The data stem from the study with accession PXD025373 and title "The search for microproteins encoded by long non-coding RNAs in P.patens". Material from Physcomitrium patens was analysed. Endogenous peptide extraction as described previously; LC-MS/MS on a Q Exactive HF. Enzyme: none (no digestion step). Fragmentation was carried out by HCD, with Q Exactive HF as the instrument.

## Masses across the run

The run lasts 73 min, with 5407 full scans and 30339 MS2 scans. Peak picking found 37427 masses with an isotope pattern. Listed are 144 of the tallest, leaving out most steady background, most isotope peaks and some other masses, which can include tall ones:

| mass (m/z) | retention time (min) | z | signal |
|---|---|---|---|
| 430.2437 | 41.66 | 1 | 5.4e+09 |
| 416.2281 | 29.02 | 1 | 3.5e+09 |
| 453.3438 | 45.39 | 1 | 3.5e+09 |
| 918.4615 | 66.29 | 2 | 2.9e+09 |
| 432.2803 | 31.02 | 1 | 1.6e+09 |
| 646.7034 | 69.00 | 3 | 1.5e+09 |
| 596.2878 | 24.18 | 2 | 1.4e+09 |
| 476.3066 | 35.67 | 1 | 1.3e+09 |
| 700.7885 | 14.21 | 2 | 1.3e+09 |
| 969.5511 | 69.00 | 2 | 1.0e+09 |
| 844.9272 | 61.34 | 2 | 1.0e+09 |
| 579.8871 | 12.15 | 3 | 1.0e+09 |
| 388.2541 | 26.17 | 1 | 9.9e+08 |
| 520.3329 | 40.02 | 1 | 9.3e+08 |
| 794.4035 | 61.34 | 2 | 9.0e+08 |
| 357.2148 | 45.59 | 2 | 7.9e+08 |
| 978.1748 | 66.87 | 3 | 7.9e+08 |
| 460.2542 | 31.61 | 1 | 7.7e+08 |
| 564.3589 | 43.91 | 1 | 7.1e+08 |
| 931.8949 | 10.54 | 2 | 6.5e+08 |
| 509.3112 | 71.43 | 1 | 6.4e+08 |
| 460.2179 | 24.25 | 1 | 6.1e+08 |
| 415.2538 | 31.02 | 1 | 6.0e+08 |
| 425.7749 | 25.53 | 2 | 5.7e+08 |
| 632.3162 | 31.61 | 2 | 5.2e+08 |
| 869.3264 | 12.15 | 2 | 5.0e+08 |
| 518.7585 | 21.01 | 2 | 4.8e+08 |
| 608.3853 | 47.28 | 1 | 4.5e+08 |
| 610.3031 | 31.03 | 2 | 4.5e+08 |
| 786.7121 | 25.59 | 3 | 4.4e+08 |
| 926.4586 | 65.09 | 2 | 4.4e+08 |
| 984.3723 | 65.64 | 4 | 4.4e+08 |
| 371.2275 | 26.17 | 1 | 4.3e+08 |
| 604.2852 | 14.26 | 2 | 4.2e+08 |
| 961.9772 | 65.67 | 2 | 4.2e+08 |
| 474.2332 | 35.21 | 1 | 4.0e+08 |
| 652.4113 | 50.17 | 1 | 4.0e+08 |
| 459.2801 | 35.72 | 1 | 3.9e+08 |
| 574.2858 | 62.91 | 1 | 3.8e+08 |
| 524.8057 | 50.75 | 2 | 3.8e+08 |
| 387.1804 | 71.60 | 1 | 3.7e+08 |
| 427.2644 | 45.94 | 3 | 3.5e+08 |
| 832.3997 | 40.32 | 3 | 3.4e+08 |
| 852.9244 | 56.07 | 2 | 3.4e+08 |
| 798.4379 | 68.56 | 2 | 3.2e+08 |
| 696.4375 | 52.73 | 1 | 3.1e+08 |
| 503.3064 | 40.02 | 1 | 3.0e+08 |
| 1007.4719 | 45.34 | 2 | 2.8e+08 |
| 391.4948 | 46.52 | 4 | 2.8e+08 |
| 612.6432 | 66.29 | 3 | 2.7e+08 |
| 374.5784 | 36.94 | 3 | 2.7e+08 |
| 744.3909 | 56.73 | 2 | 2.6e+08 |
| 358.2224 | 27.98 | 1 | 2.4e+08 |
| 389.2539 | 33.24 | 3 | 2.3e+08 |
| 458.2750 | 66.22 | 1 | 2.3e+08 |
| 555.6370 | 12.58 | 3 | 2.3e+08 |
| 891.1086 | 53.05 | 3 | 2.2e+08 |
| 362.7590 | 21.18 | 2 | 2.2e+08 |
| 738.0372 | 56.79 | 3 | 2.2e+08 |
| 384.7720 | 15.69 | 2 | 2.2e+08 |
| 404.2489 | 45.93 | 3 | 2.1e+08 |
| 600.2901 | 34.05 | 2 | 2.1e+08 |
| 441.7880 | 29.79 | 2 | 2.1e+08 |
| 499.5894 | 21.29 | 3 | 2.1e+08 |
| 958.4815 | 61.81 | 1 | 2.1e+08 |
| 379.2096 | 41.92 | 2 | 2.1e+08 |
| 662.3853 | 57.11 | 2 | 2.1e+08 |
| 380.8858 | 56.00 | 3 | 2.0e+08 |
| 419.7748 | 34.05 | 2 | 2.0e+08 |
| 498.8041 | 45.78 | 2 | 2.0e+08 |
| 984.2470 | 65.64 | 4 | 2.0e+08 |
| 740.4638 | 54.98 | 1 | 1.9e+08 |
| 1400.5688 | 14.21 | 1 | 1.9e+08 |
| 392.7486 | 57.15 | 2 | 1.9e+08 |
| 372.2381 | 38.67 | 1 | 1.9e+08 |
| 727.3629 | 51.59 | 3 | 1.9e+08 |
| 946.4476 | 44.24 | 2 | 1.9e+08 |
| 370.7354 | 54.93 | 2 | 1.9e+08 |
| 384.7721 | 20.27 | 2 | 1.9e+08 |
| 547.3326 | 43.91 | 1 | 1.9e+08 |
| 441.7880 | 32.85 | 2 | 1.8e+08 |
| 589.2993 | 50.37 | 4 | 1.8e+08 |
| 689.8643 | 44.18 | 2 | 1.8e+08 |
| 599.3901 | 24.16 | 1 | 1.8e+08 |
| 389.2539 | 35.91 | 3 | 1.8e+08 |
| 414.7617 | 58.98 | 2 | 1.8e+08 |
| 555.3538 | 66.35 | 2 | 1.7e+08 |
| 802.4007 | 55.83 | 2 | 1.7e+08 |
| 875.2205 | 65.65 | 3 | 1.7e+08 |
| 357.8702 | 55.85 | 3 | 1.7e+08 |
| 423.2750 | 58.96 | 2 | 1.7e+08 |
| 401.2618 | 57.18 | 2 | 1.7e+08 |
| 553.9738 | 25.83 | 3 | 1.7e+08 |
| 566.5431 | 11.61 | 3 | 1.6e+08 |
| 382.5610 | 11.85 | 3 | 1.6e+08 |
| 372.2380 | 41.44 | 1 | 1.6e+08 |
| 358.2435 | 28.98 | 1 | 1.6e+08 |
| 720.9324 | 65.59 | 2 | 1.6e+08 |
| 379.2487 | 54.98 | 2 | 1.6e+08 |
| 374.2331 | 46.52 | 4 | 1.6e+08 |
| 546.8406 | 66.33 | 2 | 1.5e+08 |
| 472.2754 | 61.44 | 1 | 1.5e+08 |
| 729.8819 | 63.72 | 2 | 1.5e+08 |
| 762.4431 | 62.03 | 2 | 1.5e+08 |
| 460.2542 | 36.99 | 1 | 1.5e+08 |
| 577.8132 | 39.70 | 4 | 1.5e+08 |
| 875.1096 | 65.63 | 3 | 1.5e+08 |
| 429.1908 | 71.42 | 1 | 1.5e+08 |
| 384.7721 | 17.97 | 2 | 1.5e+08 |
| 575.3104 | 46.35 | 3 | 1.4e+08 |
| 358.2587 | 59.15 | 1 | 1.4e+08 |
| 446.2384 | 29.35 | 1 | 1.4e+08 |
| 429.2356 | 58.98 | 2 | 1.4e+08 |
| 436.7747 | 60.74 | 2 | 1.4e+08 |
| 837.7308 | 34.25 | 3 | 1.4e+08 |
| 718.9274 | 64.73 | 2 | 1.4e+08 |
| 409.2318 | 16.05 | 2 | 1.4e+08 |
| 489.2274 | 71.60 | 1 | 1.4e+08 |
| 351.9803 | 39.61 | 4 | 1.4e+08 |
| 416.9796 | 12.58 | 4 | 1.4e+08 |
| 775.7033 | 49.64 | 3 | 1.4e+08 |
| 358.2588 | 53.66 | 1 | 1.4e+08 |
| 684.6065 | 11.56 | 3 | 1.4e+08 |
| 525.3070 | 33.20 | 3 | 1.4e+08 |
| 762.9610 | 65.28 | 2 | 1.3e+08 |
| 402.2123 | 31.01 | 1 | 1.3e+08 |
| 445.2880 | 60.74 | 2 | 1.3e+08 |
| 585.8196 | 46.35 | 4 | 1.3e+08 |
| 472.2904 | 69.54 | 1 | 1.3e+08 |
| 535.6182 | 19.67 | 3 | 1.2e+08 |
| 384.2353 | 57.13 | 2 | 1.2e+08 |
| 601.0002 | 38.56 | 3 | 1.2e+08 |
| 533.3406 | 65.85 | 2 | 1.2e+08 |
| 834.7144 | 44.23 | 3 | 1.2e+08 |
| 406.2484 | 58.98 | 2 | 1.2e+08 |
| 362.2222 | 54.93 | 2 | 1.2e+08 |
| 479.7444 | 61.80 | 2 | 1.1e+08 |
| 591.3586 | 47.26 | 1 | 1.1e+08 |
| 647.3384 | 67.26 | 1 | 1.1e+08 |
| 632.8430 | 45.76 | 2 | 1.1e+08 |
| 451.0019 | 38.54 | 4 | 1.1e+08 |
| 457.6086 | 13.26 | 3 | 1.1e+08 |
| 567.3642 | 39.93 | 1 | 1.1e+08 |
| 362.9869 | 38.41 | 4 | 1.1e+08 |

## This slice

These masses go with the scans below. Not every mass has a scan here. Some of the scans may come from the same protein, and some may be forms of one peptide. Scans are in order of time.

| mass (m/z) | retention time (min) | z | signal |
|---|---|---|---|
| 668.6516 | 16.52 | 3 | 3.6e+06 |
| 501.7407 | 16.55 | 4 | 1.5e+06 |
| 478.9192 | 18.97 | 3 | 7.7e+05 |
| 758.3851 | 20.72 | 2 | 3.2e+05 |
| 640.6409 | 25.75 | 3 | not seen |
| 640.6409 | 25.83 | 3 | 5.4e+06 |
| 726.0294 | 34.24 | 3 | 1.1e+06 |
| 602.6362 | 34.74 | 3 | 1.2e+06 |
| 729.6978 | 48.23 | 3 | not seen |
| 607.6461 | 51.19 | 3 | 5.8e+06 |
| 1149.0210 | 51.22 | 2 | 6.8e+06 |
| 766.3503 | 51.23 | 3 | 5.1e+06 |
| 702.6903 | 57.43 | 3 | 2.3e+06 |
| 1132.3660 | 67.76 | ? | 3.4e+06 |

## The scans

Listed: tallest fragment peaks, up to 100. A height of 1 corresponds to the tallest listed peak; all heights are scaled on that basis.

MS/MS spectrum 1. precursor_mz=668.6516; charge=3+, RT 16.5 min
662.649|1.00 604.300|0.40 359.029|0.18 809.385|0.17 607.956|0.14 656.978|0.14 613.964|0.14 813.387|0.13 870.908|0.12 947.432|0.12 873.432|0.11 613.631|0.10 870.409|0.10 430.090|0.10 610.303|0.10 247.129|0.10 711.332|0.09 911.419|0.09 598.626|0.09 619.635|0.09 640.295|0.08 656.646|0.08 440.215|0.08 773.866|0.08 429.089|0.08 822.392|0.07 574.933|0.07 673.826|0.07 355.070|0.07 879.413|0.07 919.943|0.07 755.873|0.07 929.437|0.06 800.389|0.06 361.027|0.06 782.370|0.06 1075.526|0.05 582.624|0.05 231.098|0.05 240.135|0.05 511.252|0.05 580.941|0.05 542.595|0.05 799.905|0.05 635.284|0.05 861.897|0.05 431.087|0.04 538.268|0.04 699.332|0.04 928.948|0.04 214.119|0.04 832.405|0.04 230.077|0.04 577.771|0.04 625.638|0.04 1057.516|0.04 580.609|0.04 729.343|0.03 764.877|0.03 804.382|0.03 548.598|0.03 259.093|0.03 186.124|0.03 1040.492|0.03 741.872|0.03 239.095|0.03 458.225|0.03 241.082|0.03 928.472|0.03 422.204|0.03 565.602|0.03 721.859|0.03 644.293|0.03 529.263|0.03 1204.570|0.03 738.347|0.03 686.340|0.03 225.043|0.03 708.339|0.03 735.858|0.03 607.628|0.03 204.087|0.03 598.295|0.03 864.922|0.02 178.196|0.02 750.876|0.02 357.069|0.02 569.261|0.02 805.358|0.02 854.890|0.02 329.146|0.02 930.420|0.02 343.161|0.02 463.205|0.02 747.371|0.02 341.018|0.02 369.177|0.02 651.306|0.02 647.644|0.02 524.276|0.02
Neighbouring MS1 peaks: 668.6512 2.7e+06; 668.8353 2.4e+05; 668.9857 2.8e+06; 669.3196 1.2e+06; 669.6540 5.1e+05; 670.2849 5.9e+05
Assignment: EEKAAEAAEKDDKIDNVE
Confidence: 0.99
Protein: Uncharacterized protein (LOC112291213, A0A2K1JGM8)
What each peak is:
  662.649 parent-H2O(3+)
  809.385 y15(2+)
  813.387 b15-H2O(2+)
  870.908 b16-NH3(2+)
  947.432 y8
  873.432 y16(2+)
  870.409 b16-H2O(2+)
  247.129 y2
  711.332 b7-H2O
  911.419 b9-H2O
  640.295 b6-H2O
  440.215 b4-H2O
  773.866 y14(2+)
  822.392 b15(2+)
  673.826 y12(2+)
  879.413 b16(2+)
  919.943 b17-H2O(2+)
  755.873 b14-H2O(2+)
  782.370 b8-H2O
  1075.526 y9
  582.624 y16(3+)
  231.098 a2
  511.252 b5-H2O
  635.284 b12-H2O(2+)
  538.268 y9(2+)
  699.332 b13-H2O(2+)
  928.948 b17(2+)
  214.119 internal NV
  832.405 y7
  230.077 internal DN
  577.771 b11-H2O(2+)
  625.638 y17(3+)
  1057.516 b10
  729.343 b7
  764.877 b14(2+)
  259.093 b2
  186.124 internal NV-CO
  1040.492 b10-NH3
  458.225 b4
  241.082 b2-H2O
  644.293 b12(2+)
  529.263 b5
  1204.570 y10
  738.347 y13(2+)
  708.339 b13(2+)
  864.922 y16-NH3(2+)
  329.146 internal DNV
  343.161 y3-H2O
  369.177 b3-H2O

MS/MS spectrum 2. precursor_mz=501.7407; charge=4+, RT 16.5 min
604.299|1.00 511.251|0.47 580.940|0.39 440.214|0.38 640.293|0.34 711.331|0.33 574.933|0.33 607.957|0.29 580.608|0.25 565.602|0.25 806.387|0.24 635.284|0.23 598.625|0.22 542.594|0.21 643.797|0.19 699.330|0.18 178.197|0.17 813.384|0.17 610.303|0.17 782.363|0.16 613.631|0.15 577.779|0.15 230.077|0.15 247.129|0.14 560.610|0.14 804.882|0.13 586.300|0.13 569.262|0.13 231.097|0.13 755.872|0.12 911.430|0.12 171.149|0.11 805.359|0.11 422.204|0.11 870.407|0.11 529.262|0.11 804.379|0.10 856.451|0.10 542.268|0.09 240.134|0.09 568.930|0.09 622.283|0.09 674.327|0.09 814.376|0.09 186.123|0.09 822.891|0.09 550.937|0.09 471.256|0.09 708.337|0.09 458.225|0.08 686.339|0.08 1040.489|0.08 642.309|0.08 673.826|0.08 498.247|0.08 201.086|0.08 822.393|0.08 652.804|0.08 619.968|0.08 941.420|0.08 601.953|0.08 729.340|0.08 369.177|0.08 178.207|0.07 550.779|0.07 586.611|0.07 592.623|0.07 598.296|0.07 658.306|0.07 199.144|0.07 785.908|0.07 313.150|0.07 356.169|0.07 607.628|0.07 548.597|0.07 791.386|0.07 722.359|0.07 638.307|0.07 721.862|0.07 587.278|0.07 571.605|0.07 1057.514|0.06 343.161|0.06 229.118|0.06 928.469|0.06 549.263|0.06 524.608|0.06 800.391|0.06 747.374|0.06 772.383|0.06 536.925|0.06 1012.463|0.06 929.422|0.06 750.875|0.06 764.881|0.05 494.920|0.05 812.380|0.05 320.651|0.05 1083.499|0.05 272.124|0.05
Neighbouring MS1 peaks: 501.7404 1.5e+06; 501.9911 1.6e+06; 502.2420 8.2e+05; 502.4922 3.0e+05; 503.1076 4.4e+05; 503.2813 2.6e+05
The same neutral mass as scan 1, in a different charge state and at about the same time. Shared peaks include that scan's b5, b7, b10, b13(2+), b14(2+), b15(2+), y2 and y12(2+).
Assignment: EEKAAEAAEKDDKIDNVE
Confidence: 0.99
Protein: Uncharacterized protein (LOC112291213, A0A2K1JGM8)
What each peak is:
  511.251 b5-H2O
  440.214 b4-H2O
  640.293 b6-H2O
  711.331 b7-H2O
  635.284 b12-H2O(2+)
  699.330 b13-H2O(2+)
  813.384 b15-H2O(2+)
  782.363 b8-H2O
  247.129 y2
  231.097 a2
  755.872 b14-H2O(2+)
  870.407 b16-H2O(2+)
  529.262 b5
  674.327 y12(2+) 13C
  822.891 b15(2+) 13C
  471.256 internal KIDN
  708.337 b13(2+)
  458.225 b4
  1040.489 b10-NH3
  673.826 y12(2+)
  822.393 b15(2+)
  729.340 b7
  369.177 b3-H2O
  586.611 b16(3+)
  658.306 b6
  356.169 b7-H2O(2+)
  548.597 b15(3+)
  638.307 y11(2+)
  1057.514 b10
  343.161 y3-H2O
  229.118 y2-H2O
  929.422 b9
  764.881 b14(2+)
  320.651 b6-H2O(2+)
  272.124 internal AAE

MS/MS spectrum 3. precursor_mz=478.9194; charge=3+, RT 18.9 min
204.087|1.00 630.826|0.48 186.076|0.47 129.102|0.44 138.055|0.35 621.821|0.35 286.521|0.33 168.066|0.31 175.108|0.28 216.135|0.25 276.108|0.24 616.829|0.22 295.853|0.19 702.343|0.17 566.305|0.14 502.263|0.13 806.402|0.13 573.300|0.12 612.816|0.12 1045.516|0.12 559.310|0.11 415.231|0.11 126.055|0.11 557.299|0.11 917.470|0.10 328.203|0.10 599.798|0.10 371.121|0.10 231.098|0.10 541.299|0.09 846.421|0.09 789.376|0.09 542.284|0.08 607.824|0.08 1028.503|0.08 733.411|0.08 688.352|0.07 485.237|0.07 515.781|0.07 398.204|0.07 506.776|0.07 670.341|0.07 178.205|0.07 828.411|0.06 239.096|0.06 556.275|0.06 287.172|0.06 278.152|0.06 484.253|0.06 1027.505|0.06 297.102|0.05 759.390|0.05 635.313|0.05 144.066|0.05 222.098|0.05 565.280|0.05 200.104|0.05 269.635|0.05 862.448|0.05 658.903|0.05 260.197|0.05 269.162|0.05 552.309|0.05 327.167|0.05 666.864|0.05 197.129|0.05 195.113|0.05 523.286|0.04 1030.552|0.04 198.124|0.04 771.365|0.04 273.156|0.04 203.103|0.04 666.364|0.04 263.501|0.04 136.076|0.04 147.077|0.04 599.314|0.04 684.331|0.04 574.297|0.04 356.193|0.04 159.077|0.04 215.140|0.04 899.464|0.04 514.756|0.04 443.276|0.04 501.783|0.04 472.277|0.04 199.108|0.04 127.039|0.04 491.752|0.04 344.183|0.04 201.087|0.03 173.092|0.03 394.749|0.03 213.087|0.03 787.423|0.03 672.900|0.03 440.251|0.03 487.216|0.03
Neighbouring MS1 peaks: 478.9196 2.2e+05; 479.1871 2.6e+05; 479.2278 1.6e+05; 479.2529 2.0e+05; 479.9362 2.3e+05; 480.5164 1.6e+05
Assignment: SKAQSAESKLTEVG
Confidence: 0.99
Protein: Uncharacterized protein (LOC112291213, A0A2K1JGM8)
What each peak is:
  630.826 b12(2+)
  621.821 b12-H2O(2+)
  175.108 y2
  216.135 b2
  702.343 b7
  566.305 b11(2+)
  502.263 b5
  573.300 b6
  415.231 b4
  557.299 b11-H2O(2+)
  917.470 b9
  789.376 b8
  733.411 y7
  485.237 b5-NH3
  515.781 b10(2+)
  398.204 b4-NH3
  506.776 b10-H2O(2+)
  556.275 b6-NH3
  287.172 b3
  484.253 b5-H2O
  862.448 y8
  269.162 b3-H2O
  1030.552 b10
  198.124 b2-H2O
  771.365 b8-H2O
  684.331 b7-H2O
  899.464 b9-H2O
  472.277 internal KLTE
  199.108 b2-NH3
  344.183 internal LTE

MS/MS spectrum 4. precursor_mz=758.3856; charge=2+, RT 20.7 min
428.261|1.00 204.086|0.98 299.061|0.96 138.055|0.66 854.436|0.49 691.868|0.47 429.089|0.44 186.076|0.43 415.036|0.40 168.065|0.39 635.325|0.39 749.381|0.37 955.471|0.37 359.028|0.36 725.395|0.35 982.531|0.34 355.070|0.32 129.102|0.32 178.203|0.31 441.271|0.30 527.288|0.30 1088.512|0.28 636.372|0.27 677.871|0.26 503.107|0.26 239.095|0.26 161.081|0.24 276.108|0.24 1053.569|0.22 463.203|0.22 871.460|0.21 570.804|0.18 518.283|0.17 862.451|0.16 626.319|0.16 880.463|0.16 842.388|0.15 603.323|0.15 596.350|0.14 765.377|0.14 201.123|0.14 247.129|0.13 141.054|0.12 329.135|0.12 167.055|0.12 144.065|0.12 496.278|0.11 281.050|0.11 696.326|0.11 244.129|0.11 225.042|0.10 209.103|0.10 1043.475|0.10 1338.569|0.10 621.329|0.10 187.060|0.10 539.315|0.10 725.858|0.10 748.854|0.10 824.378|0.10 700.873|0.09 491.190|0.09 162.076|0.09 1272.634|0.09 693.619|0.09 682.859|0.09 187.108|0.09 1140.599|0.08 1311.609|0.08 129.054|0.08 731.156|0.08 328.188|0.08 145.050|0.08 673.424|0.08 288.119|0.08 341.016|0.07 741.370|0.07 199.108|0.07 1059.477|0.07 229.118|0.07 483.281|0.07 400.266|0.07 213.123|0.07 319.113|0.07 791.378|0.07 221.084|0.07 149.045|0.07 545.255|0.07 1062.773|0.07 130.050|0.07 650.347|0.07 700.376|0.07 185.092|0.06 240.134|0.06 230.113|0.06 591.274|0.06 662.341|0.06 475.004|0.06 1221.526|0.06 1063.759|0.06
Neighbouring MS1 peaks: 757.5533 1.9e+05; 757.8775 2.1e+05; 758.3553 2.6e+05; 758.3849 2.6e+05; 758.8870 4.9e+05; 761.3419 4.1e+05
Assignment: SRAIPAEEKASELD
Confidence: 0.99
Protein: Uncharacterized protein (LOC112291213, A0A2K1JGM8)
What each peak is:
  428.261 b4
  854.436 b8
  691.868 b13(2+)
  635.325 b12(2+)
  749.381 parent-H2O(2+)
  725.395 b7
  982.531 b9
  527.288 b10(2+)
  1088.512 y10
  1053.569 b10
  463.203 y4
  570.804 b11(2+)
  518.283 b10-H2O(2+)
  626.319 b12-H2O(2+)
  596.350 b6
  247.129 y2
  1272.634 y12
  682.859 b13-H2O(2+)
  1140.599 b11
  288.119 internal ASE
  229.118 y2-H2O
  400.266 a4
  791.378 y7
  662.341 y6

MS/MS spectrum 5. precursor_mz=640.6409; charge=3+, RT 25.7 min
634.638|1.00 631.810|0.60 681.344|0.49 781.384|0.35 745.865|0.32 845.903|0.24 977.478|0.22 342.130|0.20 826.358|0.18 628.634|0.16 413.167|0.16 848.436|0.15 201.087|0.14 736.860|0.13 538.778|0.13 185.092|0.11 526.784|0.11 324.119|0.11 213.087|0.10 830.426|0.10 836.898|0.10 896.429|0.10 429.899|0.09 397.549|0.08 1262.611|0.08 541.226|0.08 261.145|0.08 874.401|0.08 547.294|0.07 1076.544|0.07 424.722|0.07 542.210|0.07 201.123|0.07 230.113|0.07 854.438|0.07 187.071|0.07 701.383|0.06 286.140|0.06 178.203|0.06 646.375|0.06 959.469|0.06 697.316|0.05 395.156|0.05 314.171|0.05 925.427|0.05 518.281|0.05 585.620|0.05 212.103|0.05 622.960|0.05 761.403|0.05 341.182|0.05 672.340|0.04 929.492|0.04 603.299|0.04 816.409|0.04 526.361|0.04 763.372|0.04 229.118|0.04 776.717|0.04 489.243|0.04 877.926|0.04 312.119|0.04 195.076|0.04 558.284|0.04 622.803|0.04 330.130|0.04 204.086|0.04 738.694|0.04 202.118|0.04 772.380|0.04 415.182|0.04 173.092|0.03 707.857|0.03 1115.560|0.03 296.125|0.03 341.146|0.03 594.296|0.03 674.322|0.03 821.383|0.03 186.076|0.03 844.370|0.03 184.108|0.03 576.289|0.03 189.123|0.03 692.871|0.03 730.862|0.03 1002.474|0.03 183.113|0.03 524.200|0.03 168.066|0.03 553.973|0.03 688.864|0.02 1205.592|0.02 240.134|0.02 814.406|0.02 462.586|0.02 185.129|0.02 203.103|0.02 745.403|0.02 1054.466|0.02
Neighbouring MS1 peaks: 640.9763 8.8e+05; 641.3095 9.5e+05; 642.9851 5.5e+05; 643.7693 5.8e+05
Assignment: QTEAEVGEVESDKKELE
Confidence: 0.99
Protein: Uncharacterized protein (LOC112291213, A0A2K1JGM8)
What each peak is:
  634.638 parent-H2O(3+)
  631.810 y11(2+)
  681.344 y12(2+)
  781.384 y14(2+)
  745.865 y13(2+)
  845.903 y15(2+)
  977.478 y8
  342.130 b3-NH3
  826.358 b8-H2O
  413.167 b4-NH3
  848.436 y7
  201.087 internal EA
  736.860 y13-H2O(2+)
  538.778 y9(2+)
  213.087 b2-NH3
  830.426 y7-H2O
  836.898 y15-H2O(2+)
  896.429 y16(2+)
  1262.611 y11
  541.226 b5-H2O
  261.145 y2
  1076.544 y9
  424.722 y7(2+)
  542.210 b5-NH3
  201.123 internal EV-CO
  230.113 b2
  187.071 internal GE
  286.140 internal EVG
  646.375 y5
  959.469 y8-H2O
  697.316 b7-H2O
  925.427 b9-H2O
  518.281 y4
  212.103 b2-H2O
  761.403 y6
  672.340 y12-H2O(2+)
  603.299 y10(2+)
  229.118 internal EV
  489.243 y8(2+)
  877.926 b16-H2O(2+)
  312.119 internal EAE-H2O
  622.803 y11-H2O(2+)
  330.130 internal EAE
  202.118 a2
  772.380 y14-H2O(2+)
  415.182 internal EVGE
  173.092 internal EA-CO
  341.146 b3-H2O
  594.296 y10-H2O(2+)
  821.383 b15-H2O(2+)
  844.370 b8
  1205.592 y10
  1054.466 b10-H2O

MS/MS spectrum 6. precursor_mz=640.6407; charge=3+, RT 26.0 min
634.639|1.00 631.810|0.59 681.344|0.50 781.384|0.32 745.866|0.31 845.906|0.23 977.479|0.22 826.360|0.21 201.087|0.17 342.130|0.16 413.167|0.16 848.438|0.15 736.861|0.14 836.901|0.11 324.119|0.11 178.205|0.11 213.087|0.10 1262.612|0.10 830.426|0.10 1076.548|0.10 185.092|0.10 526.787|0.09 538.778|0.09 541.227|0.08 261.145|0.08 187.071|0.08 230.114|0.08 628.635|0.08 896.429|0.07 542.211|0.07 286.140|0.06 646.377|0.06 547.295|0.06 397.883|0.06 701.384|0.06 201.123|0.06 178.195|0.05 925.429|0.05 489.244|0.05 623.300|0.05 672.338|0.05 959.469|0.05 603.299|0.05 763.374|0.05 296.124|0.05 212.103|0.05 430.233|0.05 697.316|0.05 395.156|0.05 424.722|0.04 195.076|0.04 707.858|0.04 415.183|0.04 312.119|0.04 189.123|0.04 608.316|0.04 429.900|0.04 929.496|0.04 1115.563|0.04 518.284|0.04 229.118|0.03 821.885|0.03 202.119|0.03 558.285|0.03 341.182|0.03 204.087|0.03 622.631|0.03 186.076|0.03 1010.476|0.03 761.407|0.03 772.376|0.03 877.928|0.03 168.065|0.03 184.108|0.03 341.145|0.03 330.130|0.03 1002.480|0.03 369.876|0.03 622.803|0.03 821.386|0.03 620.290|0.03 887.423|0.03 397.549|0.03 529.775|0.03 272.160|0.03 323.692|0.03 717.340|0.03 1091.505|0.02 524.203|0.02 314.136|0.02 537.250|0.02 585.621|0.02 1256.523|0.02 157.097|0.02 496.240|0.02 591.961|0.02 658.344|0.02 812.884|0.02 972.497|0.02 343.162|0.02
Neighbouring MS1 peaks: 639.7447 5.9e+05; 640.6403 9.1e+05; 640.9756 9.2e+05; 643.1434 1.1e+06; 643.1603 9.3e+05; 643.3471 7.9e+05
The same precursor as scan 5 and at about the same time. Shared peaks include scan 5's y10(2+), y11, y11(2+), y12(2+), y13(2+), y14(2+), y15(2+) and y16(2+).
Assignment: QTEAEVGEVESDKKELE
Confidence: 0.99
Protein: Uncharacterized protein (LOC112291213, A0A2K1JGM8)
What each peak is:
  634.639 parent-H2O(3+)
  631.810 y11(2+)
  681.344 y12(2+)
  781.384 y14(2+)
  745.866 y13(2+)
  845.906 y15(2+)
  977.479 y8
  826.360 b8-H2O
  201.087 internal EA
  342.130 b3-NH3
  413.167 b4-NH3
  848.438 y7
  736.861 y13-H2O(2+)
  836.901 y15-H2O(2+)
  213.087 b2-NH3
  1262.612 y11
  830.426 y7-H2O
  1076.548 y9
  538.778 y9(2+)
  541.227 b5-H2O
  261.145 y2
  187.071 internal GE
  230.114 b2
  896.429 y16(2+)
  542.211 b5-NH3
  286.140 internal EVG
  646.377 y5
  201.123 internal EV-CO
  925.429 b9-H2O
  489.244 y8(2+)
  623.300 y11-NH3(2+)
  672.338 y12-H2O(2+)
  959.469 y8-H2O
  603.299 y10(2+)
  212.103 b2-H2O
  697.316 b7-H2O
  424.722 y7(2+)
  415.183 internal EVGE
  312.119 internal EAE-H2O
  518.284 y4
  229.118 internal EV
  821.885 b15-H2O(2+) 13C
  202.119 a2
  761.407 y6
  772.376 y14-H2O(2+)
  877.928 b16-H2O(2+)
  341.145 b3-H2O
  330.130 internal EAE
  622.803 y11-H2O(2+)
  821.386 b15-H2O(2+)
  887.423 y16-H2O(2+)
  529.775 y9-H2O(2+)
  323.692 y5(2+)
  1256.523 b12-H2O
  157.097 internal VG

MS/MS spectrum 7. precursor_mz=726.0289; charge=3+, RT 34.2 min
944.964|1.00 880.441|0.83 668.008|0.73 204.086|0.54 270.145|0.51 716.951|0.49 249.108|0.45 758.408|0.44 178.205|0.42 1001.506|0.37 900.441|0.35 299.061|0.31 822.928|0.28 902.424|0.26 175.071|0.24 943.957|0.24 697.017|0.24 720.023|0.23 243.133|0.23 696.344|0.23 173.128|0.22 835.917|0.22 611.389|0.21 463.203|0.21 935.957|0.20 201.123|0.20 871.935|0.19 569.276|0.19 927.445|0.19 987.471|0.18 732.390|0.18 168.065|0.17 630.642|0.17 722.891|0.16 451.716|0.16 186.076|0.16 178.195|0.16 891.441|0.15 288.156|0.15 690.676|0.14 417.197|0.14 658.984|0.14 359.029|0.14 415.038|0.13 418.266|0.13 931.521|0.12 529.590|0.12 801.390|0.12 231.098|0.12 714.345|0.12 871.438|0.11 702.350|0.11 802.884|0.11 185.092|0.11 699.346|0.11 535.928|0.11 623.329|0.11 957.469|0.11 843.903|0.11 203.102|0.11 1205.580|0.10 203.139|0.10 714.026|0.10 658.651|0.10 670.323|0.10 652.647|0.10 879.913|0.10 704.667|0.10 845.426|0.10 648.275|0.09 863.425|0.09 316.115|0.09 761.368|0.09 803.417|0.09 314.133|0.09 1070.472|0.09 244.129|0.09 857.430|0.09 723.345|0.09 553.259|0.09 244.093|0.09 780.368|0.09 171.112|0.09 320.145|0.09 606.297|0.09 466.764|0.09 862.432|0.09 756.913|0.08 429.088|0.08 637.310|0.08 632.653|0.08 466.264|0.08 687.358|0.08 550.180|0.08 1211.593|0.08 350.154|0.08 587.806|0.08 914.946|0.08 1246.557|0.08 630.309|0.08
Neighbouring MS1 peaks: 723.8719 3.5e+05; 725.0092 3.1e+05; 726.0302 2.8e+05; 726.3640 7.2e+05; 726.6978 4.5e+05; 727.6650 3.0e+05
Assignment: SSLEDEAAKAQDKANAEKSLA
Confidence: 0.99
Protein: Uncharacterized protein (LOC112291213, A0A2K1JGM8)
What each peak is:
  944.964 y18(2+)
  880.441 y17(2+)
  668.008 y19(3+)
  270.145 b3-H2O
  758.408 y15(2+)
  1001.506 y19(2+)
  822.928 y16(2+)
  175.071 b2
  943.957 b18(2+)
  697.017 y20(3+)
  720.023 parent-H2O(3+)
  935.957 y18-H2O(2+)
  201.123 y4-NH3(2+)
  871.935 y17-NH3(2+)
  987.471 b19(2+)
  732.390 y7
  630.642 y18(3+) 13C
  722.891 y14(2+)
  288.156 b3
  417.197 b4
  418.266 y4
  931.521 y9
  871.438 y17-H2O(2+)
  623.329 y12(2+)
  203.139 y2
  879.913 b17(2+)
  316.115 internal DEA
  803.417 y8
  466.764 y9(2+) 13C
  466.264 y9(2+)
  587.806 y11(2+)
  630.309 y18(3+)

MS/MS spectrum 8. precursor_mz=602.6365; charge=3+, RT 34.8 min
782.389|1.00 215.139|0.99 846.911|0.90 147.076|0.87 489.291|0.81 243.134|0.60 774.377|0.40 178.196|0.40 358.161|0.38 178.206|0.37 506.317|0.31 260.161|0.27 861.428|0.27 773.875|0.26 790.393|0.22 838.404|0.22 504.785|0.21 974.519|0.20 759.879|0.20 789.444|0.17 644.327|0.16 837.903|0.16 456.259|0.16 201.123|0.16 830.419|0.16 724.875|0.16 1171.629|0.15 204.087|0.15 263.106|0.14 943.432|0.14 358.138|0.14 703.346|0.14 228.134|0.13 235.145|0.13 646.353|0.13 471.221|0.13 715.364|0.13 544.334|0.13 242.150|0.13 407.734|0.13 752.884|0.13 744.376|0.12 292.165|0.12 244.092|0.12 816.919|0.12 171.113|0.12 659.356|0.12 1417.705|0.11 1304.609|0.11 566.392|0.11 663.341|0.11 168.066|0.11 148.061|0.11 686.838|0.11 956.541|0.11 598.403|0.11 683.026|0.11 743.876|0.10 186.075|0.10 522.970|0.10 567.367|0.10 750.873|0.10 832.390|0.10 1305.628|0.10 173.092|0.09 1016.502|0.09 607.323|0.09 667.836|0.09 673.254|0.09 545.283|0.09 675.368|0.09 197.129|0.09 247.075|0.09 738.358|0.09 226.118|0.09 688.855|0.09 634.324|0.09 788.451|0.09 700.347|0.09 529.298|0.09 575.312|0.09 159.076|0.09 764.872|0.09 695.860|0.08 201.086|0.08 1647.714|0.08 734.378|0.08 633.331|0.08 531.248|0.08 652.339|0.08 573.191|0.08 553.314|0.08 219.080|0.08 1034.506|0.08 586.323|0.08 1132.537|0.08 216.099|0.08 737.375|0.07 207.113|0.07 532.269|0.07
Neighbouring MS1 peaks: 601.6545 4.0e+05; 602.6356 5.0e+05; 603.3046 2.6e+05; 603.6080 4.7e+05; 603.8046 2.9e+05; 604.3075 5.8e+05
Assignment: IEDMSQKLADKESALQ
Confidence: 0.99
Protein: Uncharacterized protein (LOC112291213, A0A2K1JGM8)
What each peak is:
  782.389 y14(2+)
  215.139 a2
  846.911 y15(2+)
  147.076 y1
  243.134 b2
  774.377 b14(2+) 13C
  358.161 b3
  260.161 y2
  861.428 y8
  773.875 b14(2+)
  790.393 y7
  838.404 y15-NH3(2+)
  974.519 y9
  837.903 y15-H2O(2+)
  830.419 b15(2+)
  724.875 y13(2+)
  242.150 y2-H2O
  659.356 y12(2+)
  832.390 b7
  1016.502 b9
  607.323 y11-NH3(2+)
  675.368 y6
  247.075 internal DM
  738.358 b13(2+)
  159.076 internal SA
  764.872 b14-H2O(2+)
  219.080 internal MS
  216.099 internal SQ

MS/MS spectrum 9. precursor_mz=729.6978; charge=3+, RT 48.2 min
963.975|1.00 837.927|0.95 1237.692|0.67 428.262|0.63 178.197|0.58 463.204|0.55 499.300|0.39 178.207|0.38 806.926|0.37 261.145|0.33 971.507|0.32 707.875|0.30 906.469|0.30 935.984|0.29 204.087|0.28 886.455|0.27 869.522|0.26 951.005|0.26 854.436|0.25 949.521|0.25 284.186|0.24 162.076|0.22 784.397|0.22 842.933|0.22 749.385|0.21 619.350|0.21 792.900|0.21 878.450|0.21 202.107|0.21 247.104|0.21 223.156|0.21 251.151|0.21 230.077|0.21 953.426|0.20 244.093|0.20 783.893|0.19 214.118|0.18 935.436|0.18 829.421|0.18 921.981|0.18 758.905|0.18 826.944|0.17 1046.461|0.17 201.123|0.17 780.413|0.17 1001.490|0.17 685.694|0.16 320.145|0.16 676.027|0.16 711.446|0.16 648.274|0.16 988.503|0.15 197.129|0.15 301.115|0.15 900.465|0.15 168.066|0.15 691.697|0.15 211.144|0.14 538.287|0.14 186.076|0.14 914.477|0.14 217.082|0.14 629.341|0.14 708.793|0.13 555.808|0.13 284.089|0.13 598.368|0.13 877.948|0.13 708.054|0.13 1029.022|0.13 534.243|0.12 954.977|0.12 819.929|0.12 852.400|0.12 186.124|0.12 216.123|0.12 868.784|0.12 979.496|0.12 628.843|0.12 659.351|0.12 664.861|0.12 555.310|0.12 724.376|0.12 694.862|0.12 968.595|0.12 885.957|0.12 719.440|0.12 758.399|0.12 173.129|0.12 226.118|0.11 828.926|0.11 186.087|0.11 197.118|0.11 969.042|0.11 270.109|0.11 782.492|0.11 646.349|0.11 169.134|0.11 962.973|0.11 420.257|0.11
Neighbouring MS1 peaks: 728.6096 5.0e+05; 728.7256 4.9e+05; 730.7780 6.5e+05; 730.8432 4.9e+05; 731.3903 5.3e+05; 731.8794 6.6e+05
Compared with scan 4, this peptide measures about 671.31 Da heavier. Recurring here: that scan's b4 and b8. Moved by the same mass, divided by the ion's charge: scan 4's b11(2+) to 906.469 (b18(2+) here).
Assignment: SRAIPAEEKASELDSVAGDLE
Confidence: 0.90
Protein: Uncharacterized protein (LOC112291213, A0A2K1JGM8)
What each peak is:
  963.975 b19(2+)
  428.262 b4
  261.145 y2
  906.469 b18(2+)
  854.436 b8
  784.397 b15-NH3(2+)
  749.385 b14(2+)
  792.900 b15(2+)
  878.450 b17(2+) 13C
  783.893 b15-H2O(2+)
  877.948 b17(2+)
  954.977 b19-H2O(2+)

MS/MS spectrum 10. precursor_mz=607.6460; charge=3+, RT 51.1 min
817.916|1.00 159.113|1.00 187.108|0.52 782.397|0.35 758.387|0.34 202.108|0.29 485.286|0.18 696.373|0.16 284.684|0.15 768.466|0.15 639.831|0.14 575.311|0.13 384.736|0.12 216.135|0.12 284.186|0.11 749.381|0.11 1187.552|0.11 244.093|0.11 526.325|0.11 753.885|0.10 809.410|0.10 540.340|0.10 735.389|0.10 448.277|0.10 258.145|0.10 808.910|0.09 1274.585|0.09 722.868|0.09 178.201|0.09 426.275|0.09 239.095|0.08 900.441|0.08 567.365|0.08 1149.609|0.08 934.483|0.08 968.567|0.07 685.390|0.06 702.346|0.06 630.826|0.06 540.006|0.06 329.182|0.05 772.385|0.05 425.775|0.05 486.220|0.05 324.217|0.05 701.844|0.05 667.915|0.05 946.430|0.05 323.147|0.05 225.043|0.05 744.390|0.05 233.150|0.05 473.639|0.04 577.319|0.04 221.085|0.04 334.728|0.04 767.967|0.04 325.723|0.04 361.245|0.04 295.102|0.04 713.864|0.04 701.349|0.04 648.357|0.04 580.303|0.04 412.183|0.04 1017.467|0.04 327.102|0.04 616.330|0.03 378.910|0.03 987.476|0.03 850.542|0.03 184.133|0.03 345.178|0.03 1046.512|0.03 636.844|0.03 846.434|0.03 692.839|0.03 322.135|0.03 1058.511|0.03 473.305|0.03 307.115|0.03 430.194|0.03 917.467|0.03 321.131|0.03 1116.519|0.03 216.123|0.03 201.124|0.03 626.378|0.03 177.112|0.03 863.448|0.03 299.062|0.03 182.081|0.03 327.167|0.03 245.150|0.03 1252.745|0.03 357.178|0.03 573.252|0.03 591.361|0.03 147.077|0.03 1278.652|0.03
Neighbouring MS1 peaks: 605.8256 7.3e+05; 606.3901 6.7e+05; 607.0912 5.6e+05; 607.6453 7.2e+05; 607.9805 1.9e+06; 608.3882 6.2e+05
Assignment: SVAGDLESKAQSAESKLT
Confidence: 0.99
Protein: Uncharacterized protein (LOC112291213, A0A2K1JGM8)
What each peak is:
  817.916 y16(2+)
  159.113 a2
  187.108 b2
  782.397 y15(2+)
  696.373 y13(2+)
  639.831 y12(2+)
  575.311 y11(2+)
  216.135 internal SK
  244.093 internal AGD
  753.885 y14(2+)
  809.410 y16-NH3(2+)
  735.389 y7
  448.277 y4
  258.145 b3
  808.910 y16-H2O(2+)
  1149.609 y11
  934.483 y9
  630.826 y12-H2O(2+)
  233.150 y2
  577.319 y5
  361.245 y3
  648.357 y6
  412.183 b5-H2O
  345.178 internal ESK
  430.194 b5
  917.467 y9-NH3
  863.448 y8
  327.167 internal ESK-H2O
  357.178 internal AGDL
  1278.652 y12

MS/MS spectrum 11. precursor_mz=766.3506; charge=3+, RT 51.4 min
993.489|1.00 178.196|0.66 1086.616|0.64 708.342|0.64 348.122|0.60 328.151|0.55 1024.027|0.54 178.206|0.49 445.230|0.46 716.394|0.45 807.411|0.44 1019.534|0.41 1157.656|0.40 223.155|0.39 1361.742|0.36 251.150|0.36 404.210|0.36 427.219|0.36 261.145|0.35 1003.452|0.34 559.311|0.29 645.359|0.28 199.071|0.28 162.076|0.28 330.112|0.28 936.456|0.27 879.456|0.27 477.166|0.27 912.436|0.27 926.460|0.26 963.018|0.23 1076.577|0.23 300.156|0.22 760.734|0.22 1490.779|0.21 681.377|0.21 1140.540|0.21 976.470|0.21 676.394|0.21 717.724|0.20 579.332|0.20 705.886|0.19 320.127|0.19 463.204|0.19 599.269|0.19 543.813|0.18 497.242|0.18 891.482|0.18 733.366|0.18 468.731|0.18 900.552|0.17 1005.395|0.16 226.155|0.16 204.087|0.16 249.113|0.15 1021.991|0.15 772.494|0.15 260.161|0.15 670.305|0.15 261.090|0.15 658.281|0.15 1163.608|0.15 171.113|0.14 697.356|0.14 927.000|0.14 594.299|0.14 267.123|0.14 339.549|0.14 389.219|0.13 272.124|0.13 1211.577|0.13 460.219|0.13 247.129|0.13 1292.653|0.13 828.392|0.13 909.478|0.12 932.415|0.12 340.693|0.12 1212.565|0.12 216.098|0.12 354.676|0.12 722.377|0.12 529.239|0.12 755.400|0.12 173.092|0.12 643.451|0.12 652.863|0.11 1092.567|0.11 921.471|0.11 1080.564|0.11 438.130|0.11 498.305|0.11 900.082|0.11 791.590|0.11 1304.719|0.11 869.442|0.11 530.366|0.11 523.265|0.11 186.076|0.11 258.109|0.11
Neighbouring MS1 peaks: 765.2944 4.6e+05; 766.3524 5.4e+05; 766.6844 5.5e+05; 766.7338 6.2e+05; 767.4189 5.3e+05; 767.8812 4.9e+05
Assignment: (+42.01)-SSMESQQNAEAVNYAKQQLE
Confidence: 0.99
Protein: Uncharacterized protein (LOC112291213, A0A2K1JGM8)
What each peak is:
  348.122 b3
  716.394 y6
  261.145 y2
  645.359 y5
  199.071 b2-H2O
  330.112 b3-H2O
  879.456 y7
  477.166 b4
  300.156 internal EAV
  976.470 y8-NH3
  320.127 a3
  1005.395 b9
  1163.608 y10
  272.124 internal AEA
  1292.653 y11
  1092.567 y9
  498.305 internal KQQL
Probable co-eluting peptide: HINTGANVEGFAGEQELAKALK (3+, m/z 766.40): b2 251.150, b5 523.265, y5 530.366, b6 594.299, y6 643.451, b7 708.342, y7 772.494, b8 807.411, y8 900.552, b9 936.456, y10 1086.616, b11 1140.540, y11 1157.656, b12 1211.577, y12 1304.719, y13 1361.742, y14 1490.779

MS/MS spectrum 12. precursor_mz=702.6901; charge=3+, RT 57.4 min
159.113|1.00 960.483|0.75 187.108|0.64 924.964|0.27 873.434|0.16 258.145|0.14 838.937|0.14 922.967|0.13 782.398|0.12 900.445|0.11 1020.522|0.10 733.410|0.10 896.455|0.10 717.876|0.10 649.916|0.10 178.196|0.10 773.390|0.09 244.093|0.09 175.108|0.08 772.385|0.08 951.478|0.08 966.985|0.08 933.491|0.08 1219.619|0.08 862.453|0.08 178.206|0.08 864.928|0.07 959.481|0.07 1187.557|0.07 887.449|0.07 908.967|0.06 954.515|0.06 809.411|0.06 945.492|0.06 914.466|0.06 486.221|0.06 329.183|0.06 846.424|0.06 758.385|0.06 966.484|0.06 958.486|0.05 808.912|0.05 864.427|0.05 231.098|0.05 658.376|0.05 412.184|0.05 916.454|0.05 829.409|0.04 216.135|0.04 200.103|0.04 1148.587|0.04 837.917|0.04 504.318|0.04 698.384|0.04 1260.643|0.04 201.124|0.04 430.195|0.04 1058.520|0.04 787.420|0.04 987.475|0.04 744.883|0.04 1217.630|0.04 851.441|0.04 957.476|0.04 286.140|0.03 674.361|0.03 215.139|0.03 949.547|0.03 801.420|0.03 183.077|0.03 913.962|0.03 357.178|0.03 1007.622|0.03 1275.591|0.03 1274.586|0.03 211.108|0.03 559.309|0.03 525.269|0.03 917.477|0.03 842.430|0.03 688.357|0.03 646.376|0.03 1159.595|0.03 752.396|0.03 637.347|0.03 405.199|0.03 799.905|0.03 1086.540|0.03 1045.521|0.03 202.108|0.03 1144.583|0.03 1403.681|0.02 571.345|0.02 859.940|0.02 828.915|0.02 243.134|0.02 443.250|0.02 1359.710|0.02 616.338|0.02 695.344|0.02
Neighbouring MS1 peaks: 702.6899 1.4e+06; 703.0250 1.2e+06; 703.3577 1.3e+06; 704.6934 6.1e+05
Against scan 10, this peptide measures about 285.13 Da heavier. Shared peaks include that scan's b2, b3 and b5. Moved by the same mass: that scan's y3 to 646.376 (y6 here), y4 to 733.410 (y7 here), y5 to 862.453 (y8 here), y6 to 933.491 (y9 here), y7 to 1020.522 (y10 here).
Assignment: SVAGDLESKAQSAESKLTEVG
Confidence: 0.99
Protein: Uncharacterized protein (LOC112291213, A0A2K1JGM8)
What each peak is:
  159.113 a2
  960.483 y19(2+)
  187.108 b2
  924.964 y18(2+)
  258.145 b3
  838.937 y16(2+)
  782.398 y15(2+)
  1020.522 y10
  733.410 y7
  896.455 y17(2+)
  717.876 y14(2+)
  773.390 y15-H2O(2+)
  244.093 internal AGD
  175.108 y2
  951.478 y19-H2O(2+)
  966.985 b19(2+) 13C
  933.491 y9
  1219.619 y12
  862.453 y8
  887.449 b9
  966.484 b19(2+)
  958.486 b10
  231.098 internal TE
  412.184 b5-H2O
  216.135 internal SK
  200.103 internal AQ
  1148.587 y11
  430.195 b5
  851.441 b17(2+)
  957.476 b19-H2O(2+)
  286.140 y3-H2O
  674.361 y13(2+)
  215.139 internal LT
  357.178 internal AGDL
  525.269 b6-H2O
  842.430 b17-H2O(2+)
  646.376 y6
  405.199 y4
  1086.540 b11
  243.134 internal LE
  443.250 internal LTEV

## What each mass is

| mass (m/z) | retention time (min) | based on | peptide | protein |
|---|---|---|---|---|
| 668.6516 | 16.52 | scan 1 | EEKAAEAAEKDDKIDNVE | Uncharacterized protein (A0A2K1JGM8) |
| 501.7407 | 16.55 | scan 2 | EEKAAEAAEKDDKIDNVE | Uncharacterized protein (A0A2K1JGM8) |
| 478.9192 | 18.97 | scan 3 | SKAQSAESKLTEVG | Uncharacterized protein (A0A2K1JGM8) |
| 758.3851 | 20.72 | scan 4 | SRAIPAEEKASELD | Uncharacterized protein (A0A2K1JGM8) |
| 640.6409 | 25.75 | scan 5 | QTEAEVGEVESDKKELE | Uncharacterized protein (A0A2K1JGM8) |
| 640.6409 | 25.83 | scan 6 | QTEAEVGEVESDKKELE | Uncharacterized protein (A0A2K1JGM8) |
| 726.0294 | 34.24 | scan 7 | SSLEDEAAKAQDKANAEKSLA | Uncharacterized protein (A0A2K1JGM8) |
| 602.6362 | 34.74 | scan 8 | IEDMSQKLADKESALQ | Uncharacterized protein (A0A2K1JGM8) |
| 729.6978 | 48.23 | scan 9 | SRAIPAEEKASELDSVAGDLE | Uncharacterized protein (A0A2K1JGM8) |
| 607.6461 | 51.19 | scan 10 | SVAGDLESKAQSAESKLT | Uncharacterized protein (A0A2K1JGM8) |
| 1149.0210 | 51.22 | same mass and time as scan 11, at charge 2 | (+42.01)-SSMESQQNAEAVNYAKQQLE | Uncharacterized protein (A0A2K1JGM8) |
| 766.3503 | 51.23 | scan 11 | (+42.01)-SSMESQQNAEAVNYAKQQLE | Uncharacterized protein (A0A2K1JGM8) |
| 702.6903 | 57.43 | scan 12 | SVAGDLESKAQSAESKLTEVG | Uncharacterized protein (A0A2K1JGM8) |
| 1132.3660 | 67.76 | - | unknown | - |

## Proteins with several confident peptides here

- Scans 1, 2, 3, 4, 5, 6, 7, 8, 9, 10, 11 and 12: 10 peptides of Uncharacterized protein (LOC112291213, A0A2K1JGM8). These scans cover residues 2-21, 177-192, 210-244, 319-335 and 388-426 of its 586 residues.